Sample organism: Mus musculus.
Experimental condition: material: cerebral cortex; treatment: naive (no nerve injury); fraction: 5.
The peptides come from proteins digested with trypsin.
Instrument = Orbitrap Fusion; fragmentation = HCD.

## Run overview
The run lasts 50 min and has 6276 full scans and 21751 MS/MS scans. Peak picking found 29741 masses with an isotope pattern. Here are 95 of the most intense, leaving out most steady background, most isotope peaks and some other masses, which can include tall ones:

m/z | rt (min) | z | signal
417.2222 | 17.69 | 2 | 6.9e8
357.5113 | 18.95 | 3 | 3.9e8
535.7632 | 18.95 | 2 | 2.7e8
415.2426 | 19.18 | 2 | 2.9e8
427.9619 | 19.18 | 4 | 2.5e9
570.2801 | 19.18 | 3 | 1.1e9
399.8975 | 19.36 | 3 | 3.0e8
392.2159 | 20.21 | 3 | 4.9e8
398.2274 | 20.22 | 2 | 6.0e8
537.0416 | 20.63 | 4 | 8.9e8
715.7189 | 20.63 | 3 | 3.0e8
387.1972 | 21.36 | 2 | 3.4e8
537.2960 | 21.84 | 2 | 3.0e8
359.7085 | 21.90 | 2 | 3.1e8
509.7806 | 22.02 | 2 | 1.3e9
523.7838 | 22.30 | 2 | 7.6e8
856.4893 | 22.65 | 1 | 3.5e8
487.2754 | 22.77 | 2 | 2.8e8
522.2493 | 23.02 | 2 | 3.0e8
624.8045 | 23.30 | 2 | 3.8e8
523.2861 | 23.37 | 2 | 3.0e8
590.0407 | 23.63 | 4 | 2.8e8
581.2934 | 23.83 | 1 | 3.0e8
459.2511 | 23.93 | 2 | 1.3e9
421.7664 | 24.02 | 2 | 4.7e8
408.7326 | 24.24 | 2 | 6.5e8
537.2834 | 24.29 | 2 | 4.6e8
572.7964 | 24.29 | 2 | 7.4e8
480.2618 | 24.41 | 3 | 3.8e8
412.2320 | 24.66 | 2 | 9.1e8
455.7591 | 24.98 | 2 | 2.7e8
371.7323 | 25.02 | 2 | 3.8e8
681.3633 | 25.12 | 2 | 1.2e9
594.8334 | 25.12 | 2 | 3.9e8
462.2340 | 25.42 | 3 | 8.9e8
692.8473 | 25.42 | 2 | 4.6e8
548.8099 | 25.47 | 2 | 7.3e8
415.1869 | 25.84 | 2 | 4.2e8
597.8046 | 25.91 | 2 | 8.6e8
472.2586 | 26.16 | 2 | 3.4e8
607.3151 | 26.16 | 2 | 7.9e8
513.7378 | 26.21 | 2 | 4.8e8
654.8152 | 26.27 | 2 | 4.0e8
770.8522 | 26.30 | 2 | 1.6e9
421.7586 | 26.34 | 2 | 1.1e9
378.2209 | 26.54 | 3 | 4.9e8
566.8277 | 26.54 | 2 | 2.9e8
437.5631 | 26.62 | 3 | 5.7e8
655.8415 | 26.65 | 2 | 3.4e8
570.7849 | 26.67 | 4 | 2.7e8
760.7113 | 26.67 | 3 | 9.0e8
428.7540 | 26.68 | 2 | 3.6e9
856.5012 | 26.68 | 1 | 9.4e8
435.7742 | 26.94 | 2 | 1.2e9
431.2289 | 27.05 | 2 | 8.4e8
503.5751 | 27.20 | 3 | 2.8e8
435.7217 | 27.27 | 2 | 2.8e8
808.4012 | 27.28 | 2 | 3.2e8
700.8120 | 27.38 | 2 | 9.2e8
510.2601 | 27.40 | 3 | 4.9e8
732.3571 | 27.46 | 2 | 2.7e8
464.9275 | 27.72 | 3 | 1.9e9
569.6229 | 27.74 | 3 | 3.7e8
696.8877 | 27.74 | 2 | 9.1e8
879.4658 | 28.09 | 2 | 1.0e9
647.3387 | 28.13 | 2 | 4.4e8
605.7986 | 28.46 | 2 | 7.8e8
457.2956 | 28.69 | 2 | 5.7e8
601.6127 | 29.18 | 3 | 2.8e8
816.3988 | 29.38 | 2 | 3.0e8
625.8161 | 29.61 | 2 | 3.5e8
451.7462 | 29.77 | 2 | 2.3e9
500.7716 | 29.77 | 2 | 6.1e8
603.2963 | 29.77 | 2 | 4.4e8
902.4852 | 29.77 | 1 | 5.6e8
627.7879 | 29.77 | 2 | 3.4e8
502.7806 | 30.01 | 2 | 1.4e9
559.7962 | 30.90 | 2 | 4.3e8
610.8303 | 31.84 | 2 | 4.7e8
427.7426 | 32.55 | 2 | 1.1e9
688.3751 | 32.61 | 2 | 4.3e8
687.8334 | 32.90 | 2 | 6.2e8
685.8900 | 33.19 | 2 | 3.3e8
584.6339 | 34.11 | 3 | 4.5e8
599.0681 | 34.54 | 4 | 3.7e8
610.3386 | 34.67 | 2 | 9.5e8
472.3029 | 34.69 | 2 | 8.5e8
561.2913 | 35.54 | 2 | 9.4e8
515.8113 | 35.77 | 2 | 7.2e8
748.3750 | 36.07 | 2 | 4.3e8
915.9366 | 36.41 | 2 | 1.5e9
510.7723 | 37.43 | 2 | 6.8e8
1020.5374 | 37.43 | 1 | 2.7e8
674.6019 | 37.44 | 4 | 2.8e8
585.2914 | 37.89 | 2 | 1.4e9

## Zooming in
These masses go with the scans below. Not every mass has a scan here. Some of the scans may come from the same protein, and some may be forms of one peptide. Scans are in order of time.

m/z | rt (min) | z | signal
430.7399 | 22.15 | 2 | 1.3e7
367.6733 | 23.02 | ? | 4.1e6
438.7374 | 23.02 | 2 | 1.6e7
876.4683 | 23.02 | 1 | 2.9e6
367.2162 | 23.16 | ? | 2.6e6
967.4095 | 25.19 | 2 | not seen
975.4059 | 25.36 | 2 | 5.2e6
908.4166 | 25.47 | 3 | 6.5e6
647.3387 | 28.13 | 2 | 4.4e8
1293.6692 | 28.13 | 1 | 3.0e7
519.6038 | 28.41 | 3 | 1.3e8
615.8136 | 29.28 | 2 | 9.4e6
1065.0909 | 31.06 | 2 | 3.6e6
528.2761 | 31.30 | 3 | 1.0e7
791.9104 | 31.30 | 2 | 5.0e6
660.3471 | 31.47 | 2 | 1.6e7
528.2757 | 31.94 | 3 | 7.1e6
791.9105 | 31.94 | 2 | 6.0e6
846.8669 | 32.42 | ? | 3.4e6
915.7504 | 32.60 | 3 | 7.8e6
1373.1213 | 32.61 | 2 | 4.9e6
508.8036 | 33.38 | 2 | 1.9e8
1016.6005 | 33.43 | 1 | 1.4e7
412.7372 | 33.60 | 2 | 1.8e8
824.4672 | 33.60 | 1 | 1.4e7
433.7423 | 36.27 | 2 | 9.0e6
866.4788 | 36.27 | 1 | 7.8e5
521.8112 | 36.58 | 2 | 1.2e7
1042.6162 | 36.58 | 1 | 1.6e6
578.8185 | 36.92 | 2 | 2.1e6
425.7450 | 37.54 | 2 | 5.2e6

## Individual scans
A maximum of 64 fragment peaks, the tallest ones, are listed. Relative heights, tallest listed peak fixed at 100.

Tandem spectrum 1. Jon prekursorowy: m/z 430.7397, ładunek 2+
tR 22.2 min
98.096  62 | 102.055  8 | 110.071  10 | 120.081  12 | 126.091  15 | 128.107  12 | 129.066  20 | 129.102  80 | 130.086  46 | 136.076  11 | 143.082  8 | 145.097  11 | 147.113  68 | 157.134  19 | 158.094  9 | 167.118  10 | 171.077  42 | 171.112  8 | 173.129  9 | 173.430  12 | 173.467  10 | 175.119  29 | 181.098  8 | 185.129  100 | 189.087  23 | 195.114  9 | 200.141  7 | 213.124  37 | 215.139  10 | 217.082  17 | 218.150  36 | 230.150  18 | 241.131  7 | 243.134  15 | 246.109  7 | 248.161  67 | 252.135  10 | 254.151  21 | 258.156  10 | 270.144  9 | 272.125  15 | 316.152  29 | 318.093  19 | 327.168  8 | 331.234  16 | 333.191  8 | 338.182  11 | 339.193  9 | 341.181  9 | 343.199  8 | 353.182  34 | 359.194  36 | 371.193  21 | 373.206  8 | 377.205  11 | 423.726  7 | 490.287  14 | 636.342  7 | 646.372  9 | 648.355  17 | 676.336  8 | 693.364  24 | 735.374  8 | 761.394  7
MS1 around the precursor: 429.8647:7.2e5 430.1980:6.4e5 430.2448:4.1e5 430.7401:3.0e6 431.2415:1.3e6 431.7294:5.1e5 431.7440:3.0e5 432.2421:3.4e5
Top candidate: (+26.02)-VSGTLETK
P(correct): 85%
From: Non-selective voltage-gated ion channel VDAC2 (Vdac2, Q60930)
Matched peaks:
mz,ion
98.096,a1
102.055,imm(E)
126.091,b1
129.102,y1-H2O
130.086,y1-NH3
147.113,y1
185.129,a2
195.114,b2-H2O
213.124,b2
215.139,int TL
230.150,y2-H2O
243.134,int LE
246.109,int SGT
248.161,y2
252.135,b3-H2O
270.144,b3
343.199,a4
353.182,b4-H2O
359.194,y3-H2O
371.193,b4
377.205,y3
490.287,y4
648.355,y6

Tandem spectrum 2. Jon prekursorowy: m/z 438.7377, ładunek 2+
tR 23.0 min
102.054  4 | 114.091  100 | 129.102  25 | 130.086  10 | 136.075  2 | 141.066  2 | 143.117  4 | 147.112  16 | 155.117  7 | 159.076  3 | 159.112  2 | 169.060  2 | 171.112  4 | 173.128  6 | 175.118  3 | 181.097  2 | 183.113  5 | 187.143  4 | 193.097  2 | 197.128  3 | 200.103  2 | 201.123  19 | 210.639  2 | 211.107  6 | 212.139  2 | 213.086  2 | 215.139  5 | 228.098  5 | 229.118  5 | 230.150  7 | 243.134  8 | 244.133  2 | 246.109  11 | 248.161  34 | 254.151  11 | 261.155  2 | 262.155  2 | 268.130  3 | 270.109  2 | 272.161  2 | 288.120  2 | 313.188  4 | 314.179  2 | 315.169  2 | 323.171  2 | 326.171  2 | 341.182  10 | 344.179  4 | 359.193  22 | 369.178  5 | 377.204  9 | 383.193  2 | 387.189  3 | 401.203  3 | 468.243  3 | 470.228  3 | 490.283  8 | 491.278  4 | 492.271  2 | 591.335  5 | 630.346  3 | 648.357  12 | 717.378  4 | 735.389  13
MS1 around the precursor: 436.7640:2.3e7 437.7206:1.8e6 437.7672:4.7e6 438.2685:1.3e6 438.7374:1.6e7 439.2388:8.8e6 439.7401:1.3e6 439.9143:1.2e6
Compared with scan 1, this peptide measures about 16.00 Da heavier. Shared peaks include that scan's y1, y2, y3, y4 and y6. Shifted by that mass: that scan's b2 to 229.118, b4 to 387.189.
Top candidate: (+42.01)-VSGTLETK
P(correct): 90%
From: Non-selective voltage-gated ion channel VDAC2 (Vdac2, Q60930)
Matched peaks:
mz,ion
102.054,imm(E)
114.091,a1
129.102,y1-H2O
130.086,y1-NH3
141.066,int GT-H2O
147.112,y1
159.076,int GT
187.143,int TL-CO
197.128,int TL-H2O
201.123,a2
211.107,b2-H2O
215.139,int TL
228.098,int SGT-H2O
229.118,b2
230.150,y2-H2O
243.134,int LE
246.109,int SGT
248.161,y2
254.151,int GTL-H2O
268.130,b3-H2O
272.161,int GTL
359.193,y3-H2O
369.178,b4-H2O
377.204,y3
387.189,b4
401.203,int GTLE
490.283,y4
591.335,y5
630.346,y6-H2O
648.357,y6
717.378,y7-H2O
735.389,y7

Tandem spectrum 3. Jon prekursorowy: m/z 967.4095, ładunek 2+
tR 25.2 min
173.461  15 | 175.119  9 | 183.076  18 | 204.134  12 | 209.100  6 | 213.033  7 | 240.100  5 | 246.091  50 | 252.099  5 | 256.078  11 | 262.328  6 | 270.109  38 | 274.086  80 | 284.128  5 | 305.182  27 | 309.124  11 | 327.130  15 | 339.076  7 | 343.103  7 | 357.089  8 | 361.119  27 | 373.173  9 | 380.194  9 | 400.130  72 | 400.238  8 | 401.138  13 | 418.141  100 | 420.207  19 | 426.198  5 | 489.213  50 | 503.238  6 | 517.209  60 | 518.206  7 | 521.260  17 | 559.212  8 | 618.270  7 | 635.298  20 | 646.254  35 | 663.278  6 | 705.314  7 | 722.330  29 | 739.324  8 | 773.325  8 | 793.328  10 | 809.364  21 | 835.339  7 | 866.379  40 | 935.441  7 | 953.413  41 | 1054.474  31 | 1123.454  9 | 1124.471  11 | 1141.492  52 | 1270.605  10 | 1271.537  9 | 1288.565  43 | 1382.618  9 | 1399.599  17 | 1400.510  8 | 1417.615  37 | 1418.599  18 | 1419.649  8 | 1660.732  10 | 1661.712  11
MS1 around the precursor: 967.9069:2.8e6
Top candidate: (+26.02)-SC(+57.02)SGVEFSTSGSSNTDTGK
P(correct): 90%
From: Non-selective voltage-gated ion channel VDAC2 (Vdac2, Q60930)
Matched peaks:
mz,ion
204.134,y2
246.091,a2
256.078,b2-H2O
274.086,b2
305.182,y3
343.103,b3-H2O
361.119,b3
373.173,int SGVE
400.130,b4-H2O
418.141,b4
420.207,y4
489.213,a5
503.238,y5-H2O
517.209,b5
521.260,y5
618.270,y6-NH3
635.298,y6
646.254,b6
705.314,y7-NH3
722.330,y7
793.328,b7
809.364,y8
866.379,y9
953.413,y10
1054.474,y11
1124.471,y12-NH3
1141.492,y12
1271.537,y13-NH3
1288.565,y13
1399.599,y14-H2O
1417.615,y14
1660.732,y17

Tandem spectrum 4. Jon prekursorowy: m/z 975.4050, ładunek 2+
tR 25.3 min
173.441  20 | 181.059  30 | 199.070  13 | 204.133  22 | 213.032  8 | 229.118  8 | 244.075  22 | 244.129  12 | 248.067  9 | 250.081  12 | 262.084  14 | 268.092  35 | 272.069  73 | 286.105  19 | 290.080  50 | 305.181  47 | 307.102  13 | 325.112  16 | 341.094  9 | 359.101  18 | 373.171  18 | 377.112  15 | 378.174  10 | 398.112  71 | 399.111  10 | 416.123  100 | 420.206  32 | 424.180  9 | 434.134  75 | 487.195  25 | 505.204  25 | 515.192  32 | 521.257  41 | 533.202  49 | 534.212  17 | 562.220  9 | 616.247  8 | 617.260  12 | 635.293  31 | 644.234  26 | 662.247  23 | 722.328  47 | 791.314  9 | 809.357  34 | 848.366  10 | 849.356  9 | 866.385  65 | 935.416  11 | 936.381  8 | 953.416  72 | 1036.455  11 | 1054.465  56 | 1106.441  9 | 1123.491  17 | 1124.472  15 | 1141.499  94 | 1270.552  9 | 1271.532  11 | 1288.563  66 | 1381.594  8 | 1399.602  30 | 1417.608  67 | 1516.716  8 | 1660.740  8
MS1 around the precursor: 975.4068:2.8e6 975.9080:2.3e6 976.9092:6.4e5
Relative to scan 3, the neutral mass is about 15.99 Da heavier. Recurring here: that scan's y8, y9, y10, y11, y12, y13, y14 and y17. Shifted by that mass: scan 3's b2 to 290.080, b3 to 377.112, b4 to 434.134, b5 to 533.202, b6 to 662.247.
Top candidate: (+42.01)-SC(+57.02)SGVEFSTSGSSNTDTGK
P(correct): 90%
From: Non-selective voltage-gated ion channel VDAC2 (Vdac2, Q60930)
Matched peaks:
mz,ion
204.133,y2
229.118,int VE
244.129,int SGV
248.067,int C(+57.02)S
262.084,a2
272.069,b2-H2O
290.080,b2
305.181,y3
359.101,b3-H2O
373.171,int SGVE
377.112,b3
416.123,b4-H2O
420.206,y4
434.134,b4
505.204,a5
515.192,b5-H2O
521.257,y5
533.202,b5
635.293,y6
644.234,b6-H2O
662.247,b6
722.328,y7
809.357,y8
848.366,y9-H2O
849.356,y9-NH3
866.385,y9
936.381,y10-NH3
953.416,y10
1036.455,y11-H2O
1054.465,y11
1123.491,y12-H2O
1124.472,y12-NH3
1141.499,y12
1270.552,y13-H2O
1271.532,y13-NH3
1288.563,y13
1399.602,y14-H2O
1417.608,y14
1660.740,y17

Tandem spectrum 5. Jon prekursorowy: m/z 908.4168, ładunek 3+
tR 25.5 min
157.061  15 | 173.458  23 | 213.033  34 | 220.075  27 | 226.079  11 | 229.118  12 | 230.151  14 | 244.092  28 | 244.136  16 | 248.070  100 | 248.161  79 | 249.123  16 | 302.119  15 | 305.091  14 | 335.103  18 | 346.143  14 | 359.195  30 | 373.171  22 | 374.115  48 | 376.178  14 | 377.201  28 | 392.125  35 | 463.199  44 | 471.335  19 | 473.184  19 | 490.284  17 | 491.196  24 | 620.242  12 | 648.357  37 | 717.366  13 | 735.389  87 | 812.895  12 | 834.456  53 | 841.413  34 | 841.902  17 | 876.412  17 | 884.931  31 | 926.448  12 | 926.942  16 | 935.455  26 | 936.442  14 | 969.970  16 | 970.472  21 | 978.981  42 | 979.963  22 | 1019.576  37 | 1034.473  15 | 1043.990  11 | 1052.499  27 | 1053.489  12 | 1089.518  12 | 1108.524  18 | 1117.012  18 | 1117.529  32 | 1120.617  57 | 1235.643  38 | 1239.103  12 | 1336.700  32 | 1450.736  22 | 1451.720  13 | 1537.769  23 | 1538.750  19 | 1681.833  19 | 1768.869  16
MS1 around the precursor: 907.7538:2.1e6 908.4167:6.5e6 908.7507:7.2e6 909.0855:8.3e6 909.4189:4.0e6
Against scan 2, this peptide measures about 1846.77 Da heavier. Recurring here: scan 2's y2, y3, y4, y6 and y7.
Top candidate: SC(+57.02)SGVEFSTSGSSNTDTGKVSGTLETK
P(correct): 99%
From: Non-selective voltage-gated ion channel VDAC2 (Vdac2, Q60930)
Matched peaks:
mz,ion
220.075,a2
229.118,int VE
230.151,y2-H2O
248.070,b2
248.161,y2
305.091,int C(+57.02)SG
335.103,b3
359.195,y3-H2O
373.171,int SGVE
374.115,b4-H2O
377.201,y3
392.125,b4
463.199,a5
473.184,b5-H2O
490.284,y4
491.196,b5
620.242,b6
648.357,y6
717.366,y7-H2O
735.389,y7
812.895,y16²⁺
834.456,y8
841.413,y17²⁺
876.412,y18-NH3²⁺
884.931,y18²⁺
926.448,y19-H2O²⁺
926.942,y19-NH3²⁺
935.455,y19²⁺
969.970,y20-H2O²⁺
970.472,y20-NH3²⁺
978.981,y20²⁺
1019.576,y10
1043.990,y21-NH3²⁺
1052.499,y21²⁺
1108.524,y22-NH3²⁺
1117.012,y22²⁺
1120.617,y11
1235.643,y12
1336.700,y13
1450.736,y14
1537.769,y15
1681.833,y17
1768.869,y18

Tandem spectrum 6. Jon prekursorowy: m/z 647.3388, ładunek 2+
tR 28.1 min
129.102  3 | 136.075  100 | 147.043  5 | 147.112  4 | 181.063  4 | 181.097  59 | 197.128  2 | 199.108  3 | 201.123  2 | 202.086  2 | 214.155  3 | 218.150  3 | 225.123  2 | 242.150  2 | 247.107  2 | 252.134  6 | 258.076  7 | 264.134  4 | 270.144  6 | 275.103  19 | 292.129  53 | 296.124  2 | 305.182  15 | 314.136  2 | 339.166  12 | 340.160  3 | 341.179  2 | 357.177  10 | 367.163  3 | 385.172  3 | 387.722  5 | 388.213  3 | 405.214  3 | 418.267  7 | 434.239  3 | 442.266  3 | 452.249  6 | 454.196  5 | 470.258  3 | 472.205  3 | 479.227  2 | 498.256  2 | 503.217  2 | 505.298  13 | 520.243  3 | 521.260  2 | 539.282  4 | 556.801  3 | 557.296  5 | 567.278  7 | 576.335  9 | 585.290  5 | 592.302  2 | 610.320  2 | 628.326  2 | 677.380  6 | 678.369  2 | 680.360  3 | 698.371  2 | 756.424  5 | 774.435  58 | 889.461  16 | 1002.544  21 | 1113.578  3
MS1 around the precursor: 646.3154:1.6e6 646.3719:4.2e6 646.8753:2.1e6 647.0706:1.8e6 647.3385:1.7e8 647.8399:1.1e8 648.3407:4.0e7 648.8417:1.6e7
Top candidate: YQLDPTASISAK
P(correct): 99%
From: Non-selective voltage-gated ion channel VDAC2 (Vdac2, Q60930)
Matched peaks:
mz,ion
129.102,y1-H2O
136.075,imm(Y)
147.112,y1
181.097,int PT-H2O
199.108,int PT
201.123,y2-NH3
214.155,int QL-CO
218.150,y2
242.150,int QL
252.134,int PTA-H2O
264.134,a2
270.144,int PTA
275.103,b2-NH3
292.129,b2
296.124,int DPT-H2O
305.182,y3
314.136,int DPT
357.177,int QLD
385.172,int DPTA
387.722,y8²⁺
405.214,b3
418.267,y4
470.258,int PTASI
503.217,b4-NH3
505.298,y5
520.243,b4
556.801,y11-H2O²⁺
557.296,y11-NH3²⁺
576.335,y6
677.380,y7
756.424,y8-H2O
774.435,y8
889.461,y9
1002.544,y10
1113.578,y11-NH3

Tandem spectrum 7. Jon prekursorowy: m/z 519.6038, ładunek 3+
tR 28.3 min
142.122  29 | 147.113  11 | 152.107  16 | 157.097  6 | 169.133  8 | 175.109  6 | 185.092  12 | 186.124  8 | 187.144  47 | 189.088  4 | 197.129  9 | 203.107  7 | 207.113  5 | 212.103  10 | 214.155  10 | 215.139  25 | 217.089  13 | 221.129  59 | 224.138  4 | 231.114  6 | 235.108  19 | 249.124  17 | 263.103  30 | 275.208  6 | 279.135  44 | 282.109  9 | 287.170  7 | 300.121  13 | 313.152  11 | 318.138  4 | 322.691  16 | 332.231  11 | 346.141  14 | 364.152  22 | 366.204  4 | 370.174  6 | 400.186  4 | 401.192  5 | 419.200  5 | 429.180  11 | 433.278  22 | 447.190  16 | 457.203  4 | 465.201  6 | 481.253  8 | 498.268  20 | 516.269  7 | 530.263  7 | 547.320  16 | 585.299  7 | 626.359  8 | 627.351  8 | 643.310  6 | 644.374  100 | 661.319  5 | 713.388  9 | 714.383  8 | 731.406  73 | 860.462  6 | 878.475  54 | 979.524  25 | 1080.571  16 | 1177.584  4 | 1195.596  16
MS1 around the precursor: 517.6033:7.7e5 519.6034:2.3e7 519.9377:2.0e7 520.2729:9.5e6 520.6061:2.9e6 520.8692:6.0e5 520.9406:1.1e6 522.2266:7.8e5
Top candidate: LTFDTTFSPNTGKK
P(correct): 99%
From: Non-selective voltage-gated ion channel VDAC2 (Vdac2, Q60930)
Matched peaks:
mz,ion
147.113,y1
157.097,int SP-CO
185.092,int SP
186.124,int GK
187.144,a2
197.129,b2-H2O
207.113,int FS-CO
212.103,int PN
215.139,b2
221.129,int TF-CO
231.114,int TF-H2O
235.108,int FS
249.124,int TF
263.103,int FD
275.208,y2
287.170,int TGK
313.152,int PNT
322.691,y6²⁺
332.231,y3
346.141,int TFD-H2O
364.152,int TFD
366.204,y7²⁺
370.174,int PNTG
400.186,int SPNT
433.278,y4
465.201,int TFDT
498.268,int PNTGK
547.320,y5
626.359,y6-H2O
627.351,y6-NH3
644.374,y6
661.319,b6-H2O
713.388,y7-H2O
714.383,y7-NH3
731.406,y7
860.462,y8-H2O
878.475,y8
979.524,y9
1080.571,y10
1177.584,y11-H2O
1195.596,y11

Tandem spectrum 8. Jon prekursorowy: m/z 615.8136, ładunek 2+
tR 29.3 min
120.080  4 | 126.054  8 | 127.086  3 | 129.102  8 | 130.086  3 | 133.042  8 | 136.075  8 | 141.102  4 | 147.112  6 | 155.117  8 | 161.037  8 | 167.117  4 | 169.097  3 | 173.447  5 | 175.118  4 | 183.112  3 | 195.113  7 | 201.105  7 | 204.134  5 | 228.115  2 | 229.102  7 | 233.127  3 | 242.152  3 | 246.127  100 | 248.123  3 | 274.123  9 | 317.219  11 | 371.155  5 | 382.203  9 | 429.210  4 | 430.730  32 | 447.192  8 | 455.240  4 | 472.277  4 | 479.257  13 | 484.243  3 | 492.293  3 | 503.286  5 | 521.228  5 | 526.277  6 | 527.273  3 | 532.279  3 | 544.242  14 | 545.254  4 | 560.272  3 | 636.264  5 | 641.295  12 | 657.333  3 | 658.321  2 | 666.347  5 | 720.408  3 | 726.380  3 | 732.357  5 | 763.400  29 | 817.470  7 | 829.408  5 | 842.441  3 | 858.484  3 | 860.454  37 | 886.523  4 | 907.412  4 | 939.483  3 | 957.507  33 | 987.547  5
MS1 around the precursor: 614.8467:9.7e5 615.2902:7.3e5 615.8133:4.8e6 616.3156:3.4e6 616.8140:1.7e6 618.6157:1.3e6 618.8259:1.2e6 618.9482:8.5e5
Top candidate: C(+57.02)IPPPYADLGK
P(correct): 99%
From: Non-selective voltage-gated ion channel VDAC2 (Vdac2, Q60930)
Matched peaks:
mz,ion
129.102,y1-H2O
130.086,y1-NH3
133.042,a1
136.075,imm(Y)
147.112,y1
167.117,int PP-CO
195.113,int PP
204.134,y2
246.127,a2
274.123,b2
317.219,y3
382.203,y7²⁺
430.730,y8²⁺
479.257,y9²⁺
503.286,y5
544.242,int PPYAD
560.272,int PYADL
641.295,int PPPYAD
666.347,y6
763.400,y7
842.441,y8-H2O
860.454,y8
957.507,y9

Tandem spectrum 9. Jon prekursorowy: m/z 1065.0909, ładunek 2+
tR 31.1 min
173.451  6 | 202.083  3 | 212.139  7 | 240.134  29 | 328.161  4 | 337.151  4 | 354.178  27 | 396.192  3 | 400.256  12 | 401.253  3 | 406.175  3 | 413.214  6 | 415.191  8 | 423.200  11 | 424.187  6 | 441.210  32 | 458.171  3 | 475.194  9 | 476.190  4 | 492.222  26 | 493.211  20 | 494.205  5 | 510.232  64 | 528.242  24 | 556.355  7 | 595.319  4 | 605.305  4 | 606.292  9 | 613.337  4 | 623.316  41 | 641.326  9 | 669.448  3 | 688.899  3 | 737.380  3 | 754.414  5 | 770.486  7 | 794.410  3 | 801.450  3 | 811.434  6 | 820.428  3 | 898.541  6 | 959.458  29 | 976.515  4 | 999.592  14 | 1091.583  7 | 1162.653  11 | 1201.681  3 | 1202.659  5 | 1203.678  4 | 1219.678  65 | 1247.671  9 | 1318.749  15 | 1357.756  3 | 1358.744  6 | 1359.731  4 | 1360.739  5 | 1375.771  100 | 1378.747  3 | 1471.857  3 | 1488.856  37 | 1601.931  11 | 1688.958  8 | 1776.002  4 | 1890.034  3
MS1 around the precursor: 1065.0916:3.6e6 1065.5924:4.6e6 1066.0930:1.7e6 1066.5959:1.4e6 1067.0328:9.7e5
Top candidate: (+26.02)-VNNSSLIGVGYTQTLRPGVK
P(correct): 85%
From: Non-selective voltage-gated ion channel VDAC2 (Vdac2, Q60930)
Matched peaks:
mz,ion
202.083,int NS
212.139,a2
240.134,b2
337.151,b3-NH3
354.178,b3
400.256,y4
413.214,a4
423.200,b4-H2O
424.187,b4-NH3
441.210,b4
510.232,b5-H2O
528.242,b5
556.355,y5
623.316,b6-H2O
641.326,b6
669.448,y6
737.380,b7-NH3
754.414,b7
770.486,y7
794.410,b8-NH3
811.434,b8
898.541,y8
999.592,y9
1162.653,y10
1201.681,y11-H2O
1202.659,y11-NH3
1219.678,y11
1318.749,y12
1357.756,y13-H2O
1358.744,y13-NH3
1375.771,y13
1488.856,y14
1601.931,y15
1688.958,y16
1776.002,y17
1890.034,y18

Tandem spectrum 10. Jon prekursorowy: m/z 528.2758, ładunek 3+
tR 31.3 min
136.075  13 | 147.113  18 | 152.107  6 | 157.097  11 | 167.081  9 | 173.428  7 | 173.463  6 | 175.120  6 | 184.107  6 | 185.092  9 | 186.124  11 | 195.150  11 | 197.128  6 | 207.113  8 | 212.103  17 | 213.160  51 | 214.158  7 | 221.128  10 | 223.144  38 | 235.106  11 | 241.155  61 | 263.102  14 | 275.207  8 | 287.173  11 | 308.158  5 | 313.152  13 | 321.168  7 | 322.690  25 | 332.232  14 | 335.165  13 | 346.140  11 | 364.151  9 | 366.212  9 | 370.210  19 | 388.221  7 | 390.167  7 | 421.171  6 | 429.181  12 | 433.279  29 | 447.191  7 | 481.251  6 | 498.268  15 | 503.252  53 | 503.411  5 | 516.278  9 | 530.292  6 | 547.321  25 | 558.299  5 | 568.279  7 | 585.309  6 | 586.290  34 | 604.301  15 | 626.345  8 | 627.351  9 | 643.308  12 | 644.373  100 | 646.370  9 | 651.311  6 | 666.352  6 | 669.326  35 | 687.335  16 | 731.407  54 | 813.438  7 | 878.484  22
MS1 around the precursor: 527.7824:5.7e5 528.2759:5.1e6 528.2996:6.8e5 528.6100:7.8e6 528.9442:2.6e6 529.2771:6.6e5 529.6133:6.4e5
Against scan 7, this peptide measures about 26.02 Da heavier. Shared peaks include scan 7's y3, y4, y5, y6, y6²⁺, y7, y7²⁺ and y8. Moved by the same mass: that scan's b2 to 241.155.
Top candidate: (+26.02)-LTFDTTFSPNTGKK
P(correct): 90%
From: Non-selective voltage-gated ion channel VDAC2 (Vdac2, Q60930)
Matched peaks:
mz,ion
147.113,y1
157.097,int SP-CO
167.081,int SP-H2O
184.107,int PN-CO
185.092,int SP
186.124,int GK
212.103,int PN
213.160,a2
223.144,b2-H2O
241.155,b2
263.102,int FD
275.207,y2
287.173,int TGK
313.152,int PNT
322.690,y6²⁺
332.232,y3
346.140,int TFD-H2O
364.151,int TFD
366.212,y7²⁺
370.210,b3-H2O
388.221,b3
433.279,y4
481.251,y9-H2O²⁺
498.268,int PNTGK
503.252,b4
530.292,y5-NH3
547.321,y5
586.290,b5-H2O
604.301,b5
627.351,y6-NH3
644.373,y6
687.335,b6-H2O
731.407,y7
878.484,y8

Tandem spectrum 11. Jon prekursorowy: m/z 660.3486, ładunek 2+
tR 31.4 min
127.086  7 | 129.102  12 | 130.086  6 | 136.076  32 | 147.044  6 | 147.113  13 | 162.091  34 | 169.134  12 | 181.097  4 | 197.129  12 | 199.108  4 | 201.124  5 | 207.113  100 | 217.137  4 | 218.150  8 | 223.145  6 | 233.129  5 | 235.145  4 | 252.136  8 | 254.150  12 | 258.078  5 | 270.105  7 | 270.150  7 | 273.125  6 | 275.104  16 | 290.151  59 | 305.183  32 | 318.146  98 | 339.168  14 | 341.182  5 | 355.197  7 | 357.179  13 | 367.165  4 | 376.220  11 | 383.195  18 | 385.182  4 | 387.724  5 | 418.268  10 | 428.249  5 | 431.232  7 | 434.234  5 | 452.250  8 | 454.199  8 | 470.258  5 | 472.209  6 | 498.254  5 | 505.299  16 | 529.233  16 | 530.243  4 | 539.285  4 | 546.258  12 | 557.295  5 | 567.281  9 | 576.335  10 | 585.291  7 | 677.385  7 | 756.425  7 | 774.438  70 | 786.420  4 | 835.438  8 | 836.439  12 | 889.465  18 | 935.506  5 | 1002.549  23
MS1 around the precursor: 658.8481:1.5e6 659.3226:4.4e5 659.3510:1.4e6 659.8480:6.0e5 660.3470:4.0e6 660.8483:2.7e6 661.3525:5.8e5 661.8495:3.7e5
Relative to scan 6, this peptide measures about 26.02 Da heavier. Recurring here: that scan's y4, y5, y6, y7, y8, y8²⁺, y9 and y10. Moved by the same mass: scan 6's b2 to 318.146, b3 to 431.232, b4 to 546.258.
Top candidate: (+26.02)-YQLDPTASISAK
P(correct): 85%
From: Non-selective voltage-gated ion channel VDAC2 (Vdac2, Q60930)
Matched peaks:
mz,ion
129.102,y1-H2O
130.086,y1-NH3
136.076,imm(Y)
147.113,y1
162.091,a1
181.097,int PT-H2O
199.108,int PT
201.124,y2-NH3
218.150,y2
290.151,a2
305.183,y3
318.146,b2
357.179,int QLD
387.724,y8²⁺
418.268,y4
431.232,b3
505.299,y5
529.233,b4-NH3
546.258,b4
557.295,y11-NH3²⁺
576.335,y6
677.385,y7
756.425,y8-H2O
774.438,y8
889.465,y9
1002.549,y10

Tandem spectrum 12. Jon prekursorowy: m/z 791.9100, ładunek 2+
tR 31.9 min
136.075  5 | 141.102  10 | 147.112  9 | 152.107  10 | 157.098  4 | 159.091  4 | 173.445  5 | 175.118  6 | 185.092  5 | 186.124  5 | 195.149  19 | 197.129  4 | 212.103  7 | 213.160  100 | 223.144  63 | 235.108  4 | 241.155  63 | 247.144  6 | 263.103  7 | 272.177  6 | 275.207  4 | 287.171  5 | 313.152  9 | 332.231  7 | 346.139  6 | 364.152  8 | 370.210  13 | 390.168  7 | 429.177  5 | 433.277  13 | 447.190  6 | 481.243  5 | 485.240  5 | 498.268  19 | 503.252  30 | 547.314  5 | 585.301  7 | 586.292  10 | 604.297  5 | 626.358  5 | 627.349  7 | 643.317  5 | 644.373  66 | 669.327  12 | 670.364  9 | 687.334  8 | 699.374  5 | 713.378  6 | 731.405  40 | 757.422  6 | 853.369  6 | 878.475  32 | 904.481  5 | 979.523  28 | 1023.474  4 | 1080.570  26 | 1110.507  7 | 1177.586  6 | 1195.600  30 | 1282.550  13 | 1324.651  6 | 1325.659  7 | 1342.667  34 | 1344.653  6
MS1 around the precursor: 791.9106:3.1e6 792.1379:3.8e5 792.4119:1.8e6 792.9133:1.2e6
Same neutral mass as scan 10, at another charge. Shared peaks include scan 10's y1, y2, y3, y4, y5, y6, y7 and y8.
Top candidate: (+26.02)-LTFDTTFSPNTGKK
P(correct): 85%
From: Non-selective voltage-gated ion channel VDAC2 (Vdac2, Q60930)
Matched peaks:
mz,ion
147.112,y1
157.098,int SP-CO
185.092,int SP
186.124,int GK
212.103,int PN
213.160,a2
223.144,b2-H2O
235.108,int FS
241.155,b2
263.103,int FD
275.207,y2
287.171,int TGK
313.152,int PNT
332.231,y3
346.139,int TFD-H2O
364.152,int TFD
370.210,b3-H2O
433.277,y4
485.240,b4-H2O
498.268,int PNTGK
503.252,b4
547.314,y5
586.292,b5-H2O
604.297,b5
626.358,y6-H2O
627.349,y6-NH3
644.373,y6
687.334,b6-H2O
731.405,y7
878.475,y8
979.523,y9
1080.570,y10
1177.586,y11-H2O
1195.600,y11
1324.651,y12-H2O
1325.659,y12-H2O+i
1342.667,y12

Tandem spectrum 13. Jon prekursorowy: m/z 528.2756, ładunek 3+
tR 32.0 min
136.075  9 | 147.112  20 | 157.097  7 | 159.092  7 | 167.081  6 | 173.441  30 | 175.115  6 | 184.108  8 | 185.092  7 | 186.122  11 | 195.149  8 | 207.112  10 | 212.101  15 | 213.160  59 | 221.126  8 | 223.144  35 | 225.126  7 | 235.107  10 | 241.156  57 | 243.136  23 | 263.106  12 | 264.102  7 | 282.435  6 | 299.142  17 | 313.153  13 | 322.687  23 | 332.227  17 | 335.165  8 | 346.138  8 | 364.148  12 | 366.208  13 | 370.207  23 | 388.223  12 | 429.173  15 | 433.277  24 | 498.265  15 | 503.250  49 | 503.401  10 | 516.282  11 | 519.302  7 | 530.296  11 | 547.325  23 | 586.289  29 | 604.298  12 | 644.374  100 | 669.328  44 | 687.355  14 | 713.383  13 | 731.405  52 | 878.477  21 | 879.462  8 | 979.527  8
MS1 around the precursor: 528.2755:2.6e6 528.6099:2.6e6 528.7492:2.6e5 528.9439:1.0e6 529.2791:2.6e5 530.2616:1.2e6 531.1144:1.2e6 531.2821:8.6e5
The same neutral mass as scan 12, in a different charge state and at about the same time. The peaks in common include that scan's y1, y3, y4, y5, y6, y7, y8 and y9.
Top candidate: (+26.02)-LTFDTTFSPNTGKK
P(correct): 90%
From: Non-selective voltage-gated ion channel VDAC2 (Vdac2, Q60930)
Matched peaks:
mz,ion
147.112,y1
157.097,int SP-CO
167.081,int SP-H2O
185.092,int SP
186.122,int GK
207.112,int FS-CO
213.160,a2
223.144,b2-H2O
235.107,int FS
241.156,b2
313.153,int PNT
322.687,y6²⁺
332.227,y3
346.138,int TFD-H2O
364.148,int TFD
366.208,y7²⁺
370.207,b3-H2O
388.223,b3
433.277,y4
498.265,int PNTGK
503.250,b4
530.296,y5-NH3
547.325,y5
586.289,b5-H2O
604.298,b5
644.374,y6
713.383,y7-H2O
731.405,y7
878.477,y8
979.527,y9

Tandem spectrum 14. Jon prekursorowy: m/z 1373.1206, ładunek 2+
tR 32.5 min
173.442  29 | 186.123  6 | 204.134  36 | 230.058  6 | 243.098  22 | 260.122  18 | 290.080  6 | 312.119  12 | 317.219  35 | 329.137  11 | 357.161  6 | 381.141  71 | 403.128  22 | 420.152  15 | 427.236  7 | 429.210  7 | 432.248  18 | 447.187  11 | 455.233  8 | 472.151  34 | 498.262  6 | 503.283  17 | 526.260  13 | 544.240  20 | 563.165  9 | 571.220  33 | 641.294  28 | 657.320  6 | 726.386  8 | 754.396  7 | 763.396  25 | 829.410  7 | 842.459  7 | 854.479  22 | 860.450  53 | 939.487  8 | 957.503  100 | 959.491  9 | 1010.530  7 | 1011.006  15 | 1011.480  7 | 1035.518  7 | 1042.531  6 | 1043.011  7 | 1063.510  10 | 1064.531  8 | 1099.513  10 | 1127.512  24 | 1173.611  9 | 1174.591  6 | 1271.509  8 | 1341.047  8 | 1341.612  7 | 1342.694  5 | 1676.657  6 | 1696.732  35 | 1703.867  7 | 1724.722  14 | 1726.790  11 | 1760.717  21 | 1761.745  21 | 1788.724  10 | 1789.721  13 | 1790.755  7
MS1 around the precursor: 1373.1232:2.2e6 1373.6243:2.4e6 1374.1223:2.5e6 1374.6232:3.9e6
Against scan 8, the neutral mass is about 1514.61 Da heavier. Recurring here: scan 8's y2, y3, y5, y7, y8 and y9. Moved by the same mass: that scan's b2 to 1788.724 (b14 here).
Top candidate: (+42.01)-AEC(+57.02)C(+57.02)VPVC(+57.02)PRPM(+15.99)C(+57.02)IPPPYADLGK
P(correct): 99%
From: Non-selective voltage-gated ion channel VDAC2 (Vdac2, Q60930)
Matched peaks:
mz,ion
186.123,y2-H2O
204.134,y2
243.098,b2
317.219,y3
357.161,int C(+57.02)VP
403.128,b3
429.210,int PPYA
432.248,y4
447.187,int PYAD
503.283,y5
544.240,int PPYAD
563.165,b4
641.294,int PPPYAD
657.320,int PPYADL
763.396,y7
860.450,y8
939.487,y9-H2O
957.503,y9
1042.531,y18²⁺
1271.509,b10
1788.724,b14
1789.721,b14+i

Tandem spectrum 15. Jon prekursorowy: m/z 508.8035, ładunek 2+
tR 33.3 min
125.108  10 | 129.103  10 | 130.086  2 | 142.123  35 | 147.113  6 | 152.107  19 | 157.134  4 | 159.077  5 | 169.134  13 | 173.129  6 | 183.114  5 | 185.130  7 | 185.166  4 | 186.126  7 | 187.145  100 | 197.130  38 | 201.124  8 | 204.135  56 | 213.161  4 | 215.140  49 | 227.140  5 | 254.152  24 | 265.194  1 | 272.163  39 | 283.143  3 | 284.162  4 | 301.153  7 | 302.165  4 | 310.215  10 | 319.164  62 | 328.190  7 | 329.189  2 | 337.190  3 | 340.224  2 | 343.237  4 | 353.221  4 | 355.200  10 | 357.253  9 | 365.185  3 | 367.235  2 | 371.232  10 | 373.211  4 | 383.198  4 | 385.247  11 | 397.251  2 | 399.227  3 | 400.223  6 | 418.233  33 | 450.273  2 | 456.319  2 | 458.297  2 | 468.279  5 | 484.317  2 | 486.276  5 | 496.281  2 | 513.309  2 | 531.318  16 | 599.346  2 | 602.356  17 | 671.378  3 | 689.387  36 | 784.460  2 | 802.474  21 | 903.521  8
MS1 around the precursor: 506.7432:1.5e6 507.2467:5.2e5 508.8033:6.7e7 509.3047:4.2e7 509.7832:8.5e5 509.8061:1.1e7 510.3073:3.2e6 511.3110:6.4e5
Top candidate: LTLSALVDGK
P(correct): 99%
From: Non-selective voltage-gated ion channel VDAC2 (Vdac2, Q60930)
Matched peaks:
mz,ion
129.103,y1-H2O
130.086,y1-NH3
147.113,y1
157.134,int AL-CO
159.077,int SA
173.129,int LS-CO
183.114,int LS-H2O
185.130,int AL
185.166,int LV-CO
186.126,y2-H2O
187.145,a2
197.130,b2-H2O
201.124,int LS
204.135,y2
213.161,int LV
215.140,b2
254.152,int LSA-H2O
272.163,int LSA
301.153,y3-H2O
310.215,b3-H2O
319.164,y3
328.190,int LVD
371.232,int SALV
373.211,int TLSA
385.247,int LSAL
397.251,b4-H2O
399.227,int ALVD
400.223,y4-H2O
418.233,y4
513.309,y5-H2O
531.318,y5
602.356,y6
671.378,y7-H2O
689.387,y7
784.460,y8-H2O
802.474,y8
903.521,y9

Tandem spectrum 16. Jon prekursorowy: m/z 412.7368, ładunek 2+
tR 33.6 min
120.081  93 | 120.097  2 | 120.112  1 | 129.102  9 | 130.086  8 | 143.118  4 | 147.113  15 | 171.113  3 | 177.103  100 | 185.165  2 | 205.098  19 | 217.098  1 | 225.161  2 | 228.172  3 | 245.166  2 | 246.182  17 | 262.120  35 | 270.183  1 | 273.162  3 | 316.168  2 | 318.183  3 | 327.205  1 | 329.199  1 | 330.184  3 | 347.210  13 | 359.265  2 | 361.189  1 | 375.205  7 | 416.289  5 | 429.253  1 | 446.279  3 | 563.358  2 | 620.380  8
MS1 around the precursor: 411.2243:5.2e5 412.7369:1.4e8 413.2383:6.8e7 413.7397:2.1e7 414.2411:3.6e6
Top candidate: GFGFGLVK
P(correct): 99%
From: Non-selective voltage-gated ion channel VDAC2 (Vdac2, Q60930)
Matched peaks:
mz,ion
120.081,imm(F)
129.102,y1-H2O
130.086,y1-NH3
143.118,int GL-CO
147.113,y1
171.113,int GL
177.103,a2
205.098,b2
228.172,y2-H2O
246.182,y2
262.120,b3
270.183,int GLV
318.183,int FGL
359.265,y3
375.205,int GFGL
416.289,y4
563.358,y5
620.380,y6

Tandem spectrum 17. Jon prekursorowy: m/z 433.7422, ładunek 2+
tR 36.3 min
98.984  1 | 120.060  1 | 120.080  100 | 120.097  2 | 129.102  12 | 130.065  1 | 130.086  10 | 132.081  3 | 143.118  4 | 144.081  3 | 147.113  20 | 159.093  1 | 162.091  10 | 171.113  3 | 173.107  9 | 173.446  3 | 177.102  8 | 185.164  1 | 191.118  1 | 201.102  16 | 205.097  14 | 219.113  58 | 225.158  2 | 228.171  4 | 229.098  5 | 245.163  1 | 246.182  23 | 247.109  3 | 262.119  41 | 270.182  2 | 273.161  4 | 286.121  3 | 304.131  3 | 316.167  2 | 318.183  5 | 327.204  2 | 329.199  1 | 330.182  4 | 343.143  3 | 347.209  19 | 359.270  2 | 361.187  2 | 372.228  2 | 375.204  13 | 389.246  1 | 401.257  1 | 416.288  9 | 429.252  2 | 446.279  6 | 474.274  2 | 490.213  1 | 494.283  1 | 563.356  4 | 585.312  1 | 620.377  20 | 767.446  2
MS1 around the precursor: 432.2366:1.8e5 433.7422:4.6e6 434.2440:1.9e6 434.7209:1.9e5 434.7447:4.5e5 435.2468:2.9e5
Relative to scan 16, this peptide measures about 42.01 Da heavier. Recurring here: that scan's y1, y2, y3, y4, y5 and y6. Shifted by that mass: scan 16's b2 to 247.109, b3 to 304.131.
Top candidate: (+42.01)-GFGFGLVK
P(correct): 85%
From: Non-selective voltage-gated ion channel VDAC2 (Vdac2, Q60930)
Matched peaks:
mz,ion
120.080,imm(F)
129.102,y1-H2O
130.086,y1-NH3
143.118,int GL-CO
147.113,y1
171.113,int GL
177.102,int FG-CO
205.097,int FG
219.113,a2
228.171,y2-H2O
229.098,b2-H2O
246.182,y2
247.109,b2
262.119,int GFG
270.182,int GLV
286.121,b3-H2O
304.131,b3
318.183,int FGL
359.270,y3
375.204,int GFGL
416.288,y4
490.213,b5-H2O
563.356,y5
620.377,y6
767.446,y7

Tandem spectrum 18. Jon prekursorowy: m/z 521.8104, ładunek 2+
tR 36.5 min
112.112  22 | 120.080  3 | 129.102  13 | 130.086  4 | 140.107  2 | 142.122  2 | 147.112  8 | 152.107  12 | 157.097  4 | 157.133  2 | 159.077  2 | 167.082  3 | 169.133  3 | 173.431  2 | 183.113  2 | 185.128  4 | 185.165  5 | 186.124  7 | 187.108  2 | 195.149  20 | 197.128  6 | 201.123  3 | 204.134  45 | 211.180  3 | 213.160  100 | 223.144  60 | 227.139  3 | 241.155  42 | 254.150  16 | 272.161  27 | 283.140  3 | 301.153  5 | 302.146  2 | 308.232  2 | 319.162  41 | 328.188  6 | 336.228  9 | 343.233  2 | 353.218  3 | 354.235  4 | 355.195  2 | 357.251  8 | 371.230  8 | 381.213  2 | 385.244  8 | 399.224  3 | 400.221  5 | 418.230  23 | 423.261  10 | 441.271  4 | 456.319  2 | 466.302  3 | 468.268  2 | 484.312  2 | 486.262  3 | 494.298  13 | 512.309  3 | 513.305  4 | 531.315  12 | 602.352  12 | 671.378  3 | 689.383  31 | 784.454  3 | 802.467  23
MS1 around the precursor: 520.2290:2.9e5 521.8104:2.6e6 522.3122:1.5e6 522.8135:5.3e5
Relative to scan 15, this peptide measures about 26.01 Da heavier. Shared peaks include that scan's y1, y2, y3, y4, y5, y6, y7 and y8. Moved by the same mass: that scan's b2 to 241.155.
Top candidate: (+26.02)-LTLSALVDGK
P(correct): 90%
From: Non-selective voltage-gated ion channel VDAC2 (Vdac2, Q60930)
Matched peaks:
mz,ion
112.112,a1
129.102,y1-H2O
130.086,y1-NH3
140.107,b1
147.112,y1
157.133,int AL-CO
159.077,int SA
183.113,int LS-H2O
185.128,int AL
186.124,y2-H2O
187.108,y2-NH3
201.123,int LS
204.134,y2
213.160,a2
223.144,b2-H2O
241.155,b2
254.150,int LSA-H2O
272.161,int LSA
301.153,y3-H2O
319.162,y3
328.188,int LVD
336.228,b3-H2O
354.235,b3
371.230,int SALV
385.244,int LSAL
399.224,int ALVD
400.221,y4-H2O
418.230,y4
423.261,b4-H2O
441.271,b4
484.312,a5
494.298,b5-H2O
512.309,b5
531.315,y5
602.352,y6
671.378,y7-H2O
689.383,y7
784.454,y8-H2O
802.467,y8

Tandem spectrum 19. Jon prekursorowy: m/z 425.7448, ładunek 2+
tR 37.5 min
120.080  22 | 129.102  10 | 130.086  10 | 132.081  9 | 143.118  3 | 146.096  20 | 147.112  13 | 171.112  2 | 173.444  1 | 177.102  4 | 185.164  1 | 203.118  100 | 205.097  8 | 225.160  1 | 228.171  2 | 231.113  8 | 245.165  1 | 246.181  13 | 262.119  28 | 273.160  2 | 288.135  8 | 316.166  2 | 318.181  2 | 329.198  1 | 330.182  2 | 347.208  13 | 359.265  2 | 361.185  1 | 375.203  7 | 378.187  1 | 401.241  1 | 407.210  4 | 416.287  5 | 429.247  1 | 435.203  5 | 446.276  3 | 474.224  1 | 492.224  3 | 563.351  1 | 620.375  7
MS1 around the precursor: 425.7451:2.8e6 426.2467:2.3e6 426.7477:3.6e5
Against scan 16, this peptide measures about 26.02 Da heavier. Shared peaks include scan 16's y1, y2, y3, y4, y5 and y6. Moved by the same mass: scan 16's b2 to 231.113, b3 to 288.135.
Top candidate: (+26.02)-GFGFGLVK
P(correct): 90%
From: Non-selective voltage-gated ion channel VDAC2 (Vdac2, Q60930)
Matched peaks:
mz,ion
120.080,imm(F)
129.102,y1-H2O
130.086,y1-NH3
143.118,int GL-CO
147.112,y1
171.112,int GL
177.102,int FG-CO
203.118,a2
205.097,int FG
228.171,y2-H2O
231.113,b2
246.181,y2
262.119,int GFG
288.135,b3
318.181,int FGL
359.265,y3
375.203,int GFGL
407.210,a4
416.287,y4
435.203,b4
492.224,b5
563.351,y5
620.375,y6

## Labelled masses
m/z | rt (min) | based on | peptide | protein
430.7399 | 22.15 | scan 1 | (+26.02)-VSGTLETK | Vdac2
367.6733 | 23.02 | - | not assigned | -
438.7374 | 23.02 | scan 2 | (+42.01)-VSGTLETK | Vdac2
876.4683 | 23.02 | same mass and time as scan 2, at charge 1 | (+42.01)-VSGTLETK | Vdac2
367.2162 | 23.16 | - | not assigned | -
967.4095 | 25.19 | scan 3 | (+26.02)-SC(+57.02)SGVEFSTSGSSNTDTGK | Vdac2
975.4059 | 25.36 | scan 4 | (+42.01)-SC(+57.02)SGVEFSTSGSSNTDTGK | Vdac2
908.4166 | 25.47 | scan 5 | SC(+57.02)SGVEFSTSGSSNTDTGKVSGTLETK | Vdac2
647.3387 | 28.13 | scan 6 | YQLDPTASISAK | Vdac2
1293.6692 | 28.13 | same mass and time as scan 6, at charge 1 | YQLDPTASISAK | Vdac2
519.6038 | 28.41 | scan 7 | LTFDTTFSPNTGKK | Vdac2
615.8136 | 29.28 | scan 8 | C(+57.02)IPPPYADLGK | Vdac2
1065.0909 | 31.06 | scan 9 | (+26.02)-VNNSSLIGVGYTQTLRPGVK | Vdac2
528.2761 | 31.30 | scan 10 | (+26.02)-LTFDTTFSPNTGKK | Vdac2
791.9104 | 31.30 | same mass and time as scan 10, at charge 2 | (+26.02)-LTFDTTFSPNTGKK | Vdac2
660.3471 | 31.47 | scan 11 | (+26.02)-YQLDPTASISAK | Vdac2
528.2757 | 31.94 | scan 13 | (+26.02)-LTFDTTFSPNTGKK | Vdac2
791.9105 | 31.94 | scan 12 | (+26.02)-LTFDTTFSPNTGKK | Vdac2
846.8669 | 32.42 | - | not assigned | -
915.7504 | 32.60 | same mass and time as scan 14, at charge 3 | (+42.01)-AEC(+57.02)C(+57.02)VPVC(+57.02)PRPM(+15.99)C(+57.02)IPPPYADLGK | Vdac2
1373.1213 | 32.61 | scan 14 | (+42.01)-AEC(+57.02)C(+57.02)VPVC(+57.02)PRPM(+15.99)C(+57.02)IPPPYADLGK | Vdac2
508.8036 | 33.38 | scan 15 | LTLSALVDGK | Vdac2
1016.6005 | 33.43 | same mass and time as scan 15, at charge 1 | LTLSALVDGK | Vdac2
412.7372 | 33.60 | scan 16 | GFGFGLVK | Vdac2
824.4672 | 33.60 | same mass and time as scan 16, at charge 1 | GFGFGLVK | Vdac2
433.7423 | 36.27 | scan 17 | (+42.01)-GFGFGLVK | Vdac2
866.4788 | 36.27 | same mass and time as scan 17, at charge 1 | (+42.01)-GFGFGLVK | Vdac2
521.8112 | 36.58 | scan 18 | (+26.02)-LTLSALVDGK | Vdac2
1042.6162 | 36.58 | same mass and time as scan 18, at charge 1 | (+26.02)-LTLSALVDGK | Vdac2
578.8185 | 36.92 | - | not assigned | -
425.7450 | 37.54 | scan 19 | (+26.02)-GFGFGLVK | Vdac2

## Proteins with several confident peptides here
- Scans 1, 2, 3, 4, 5, 6, 7, 8, 9, 10, 11, 12, 13, 14, 15, 16, 17, 18 and 19: 10 peptides of Non-selective voltage-gated ion channel VDAC2 (Vdac2, Q60930). These scans cover residues 2-24, 33-40, 47-73, 109-122 and 237-278 of its 295 residues.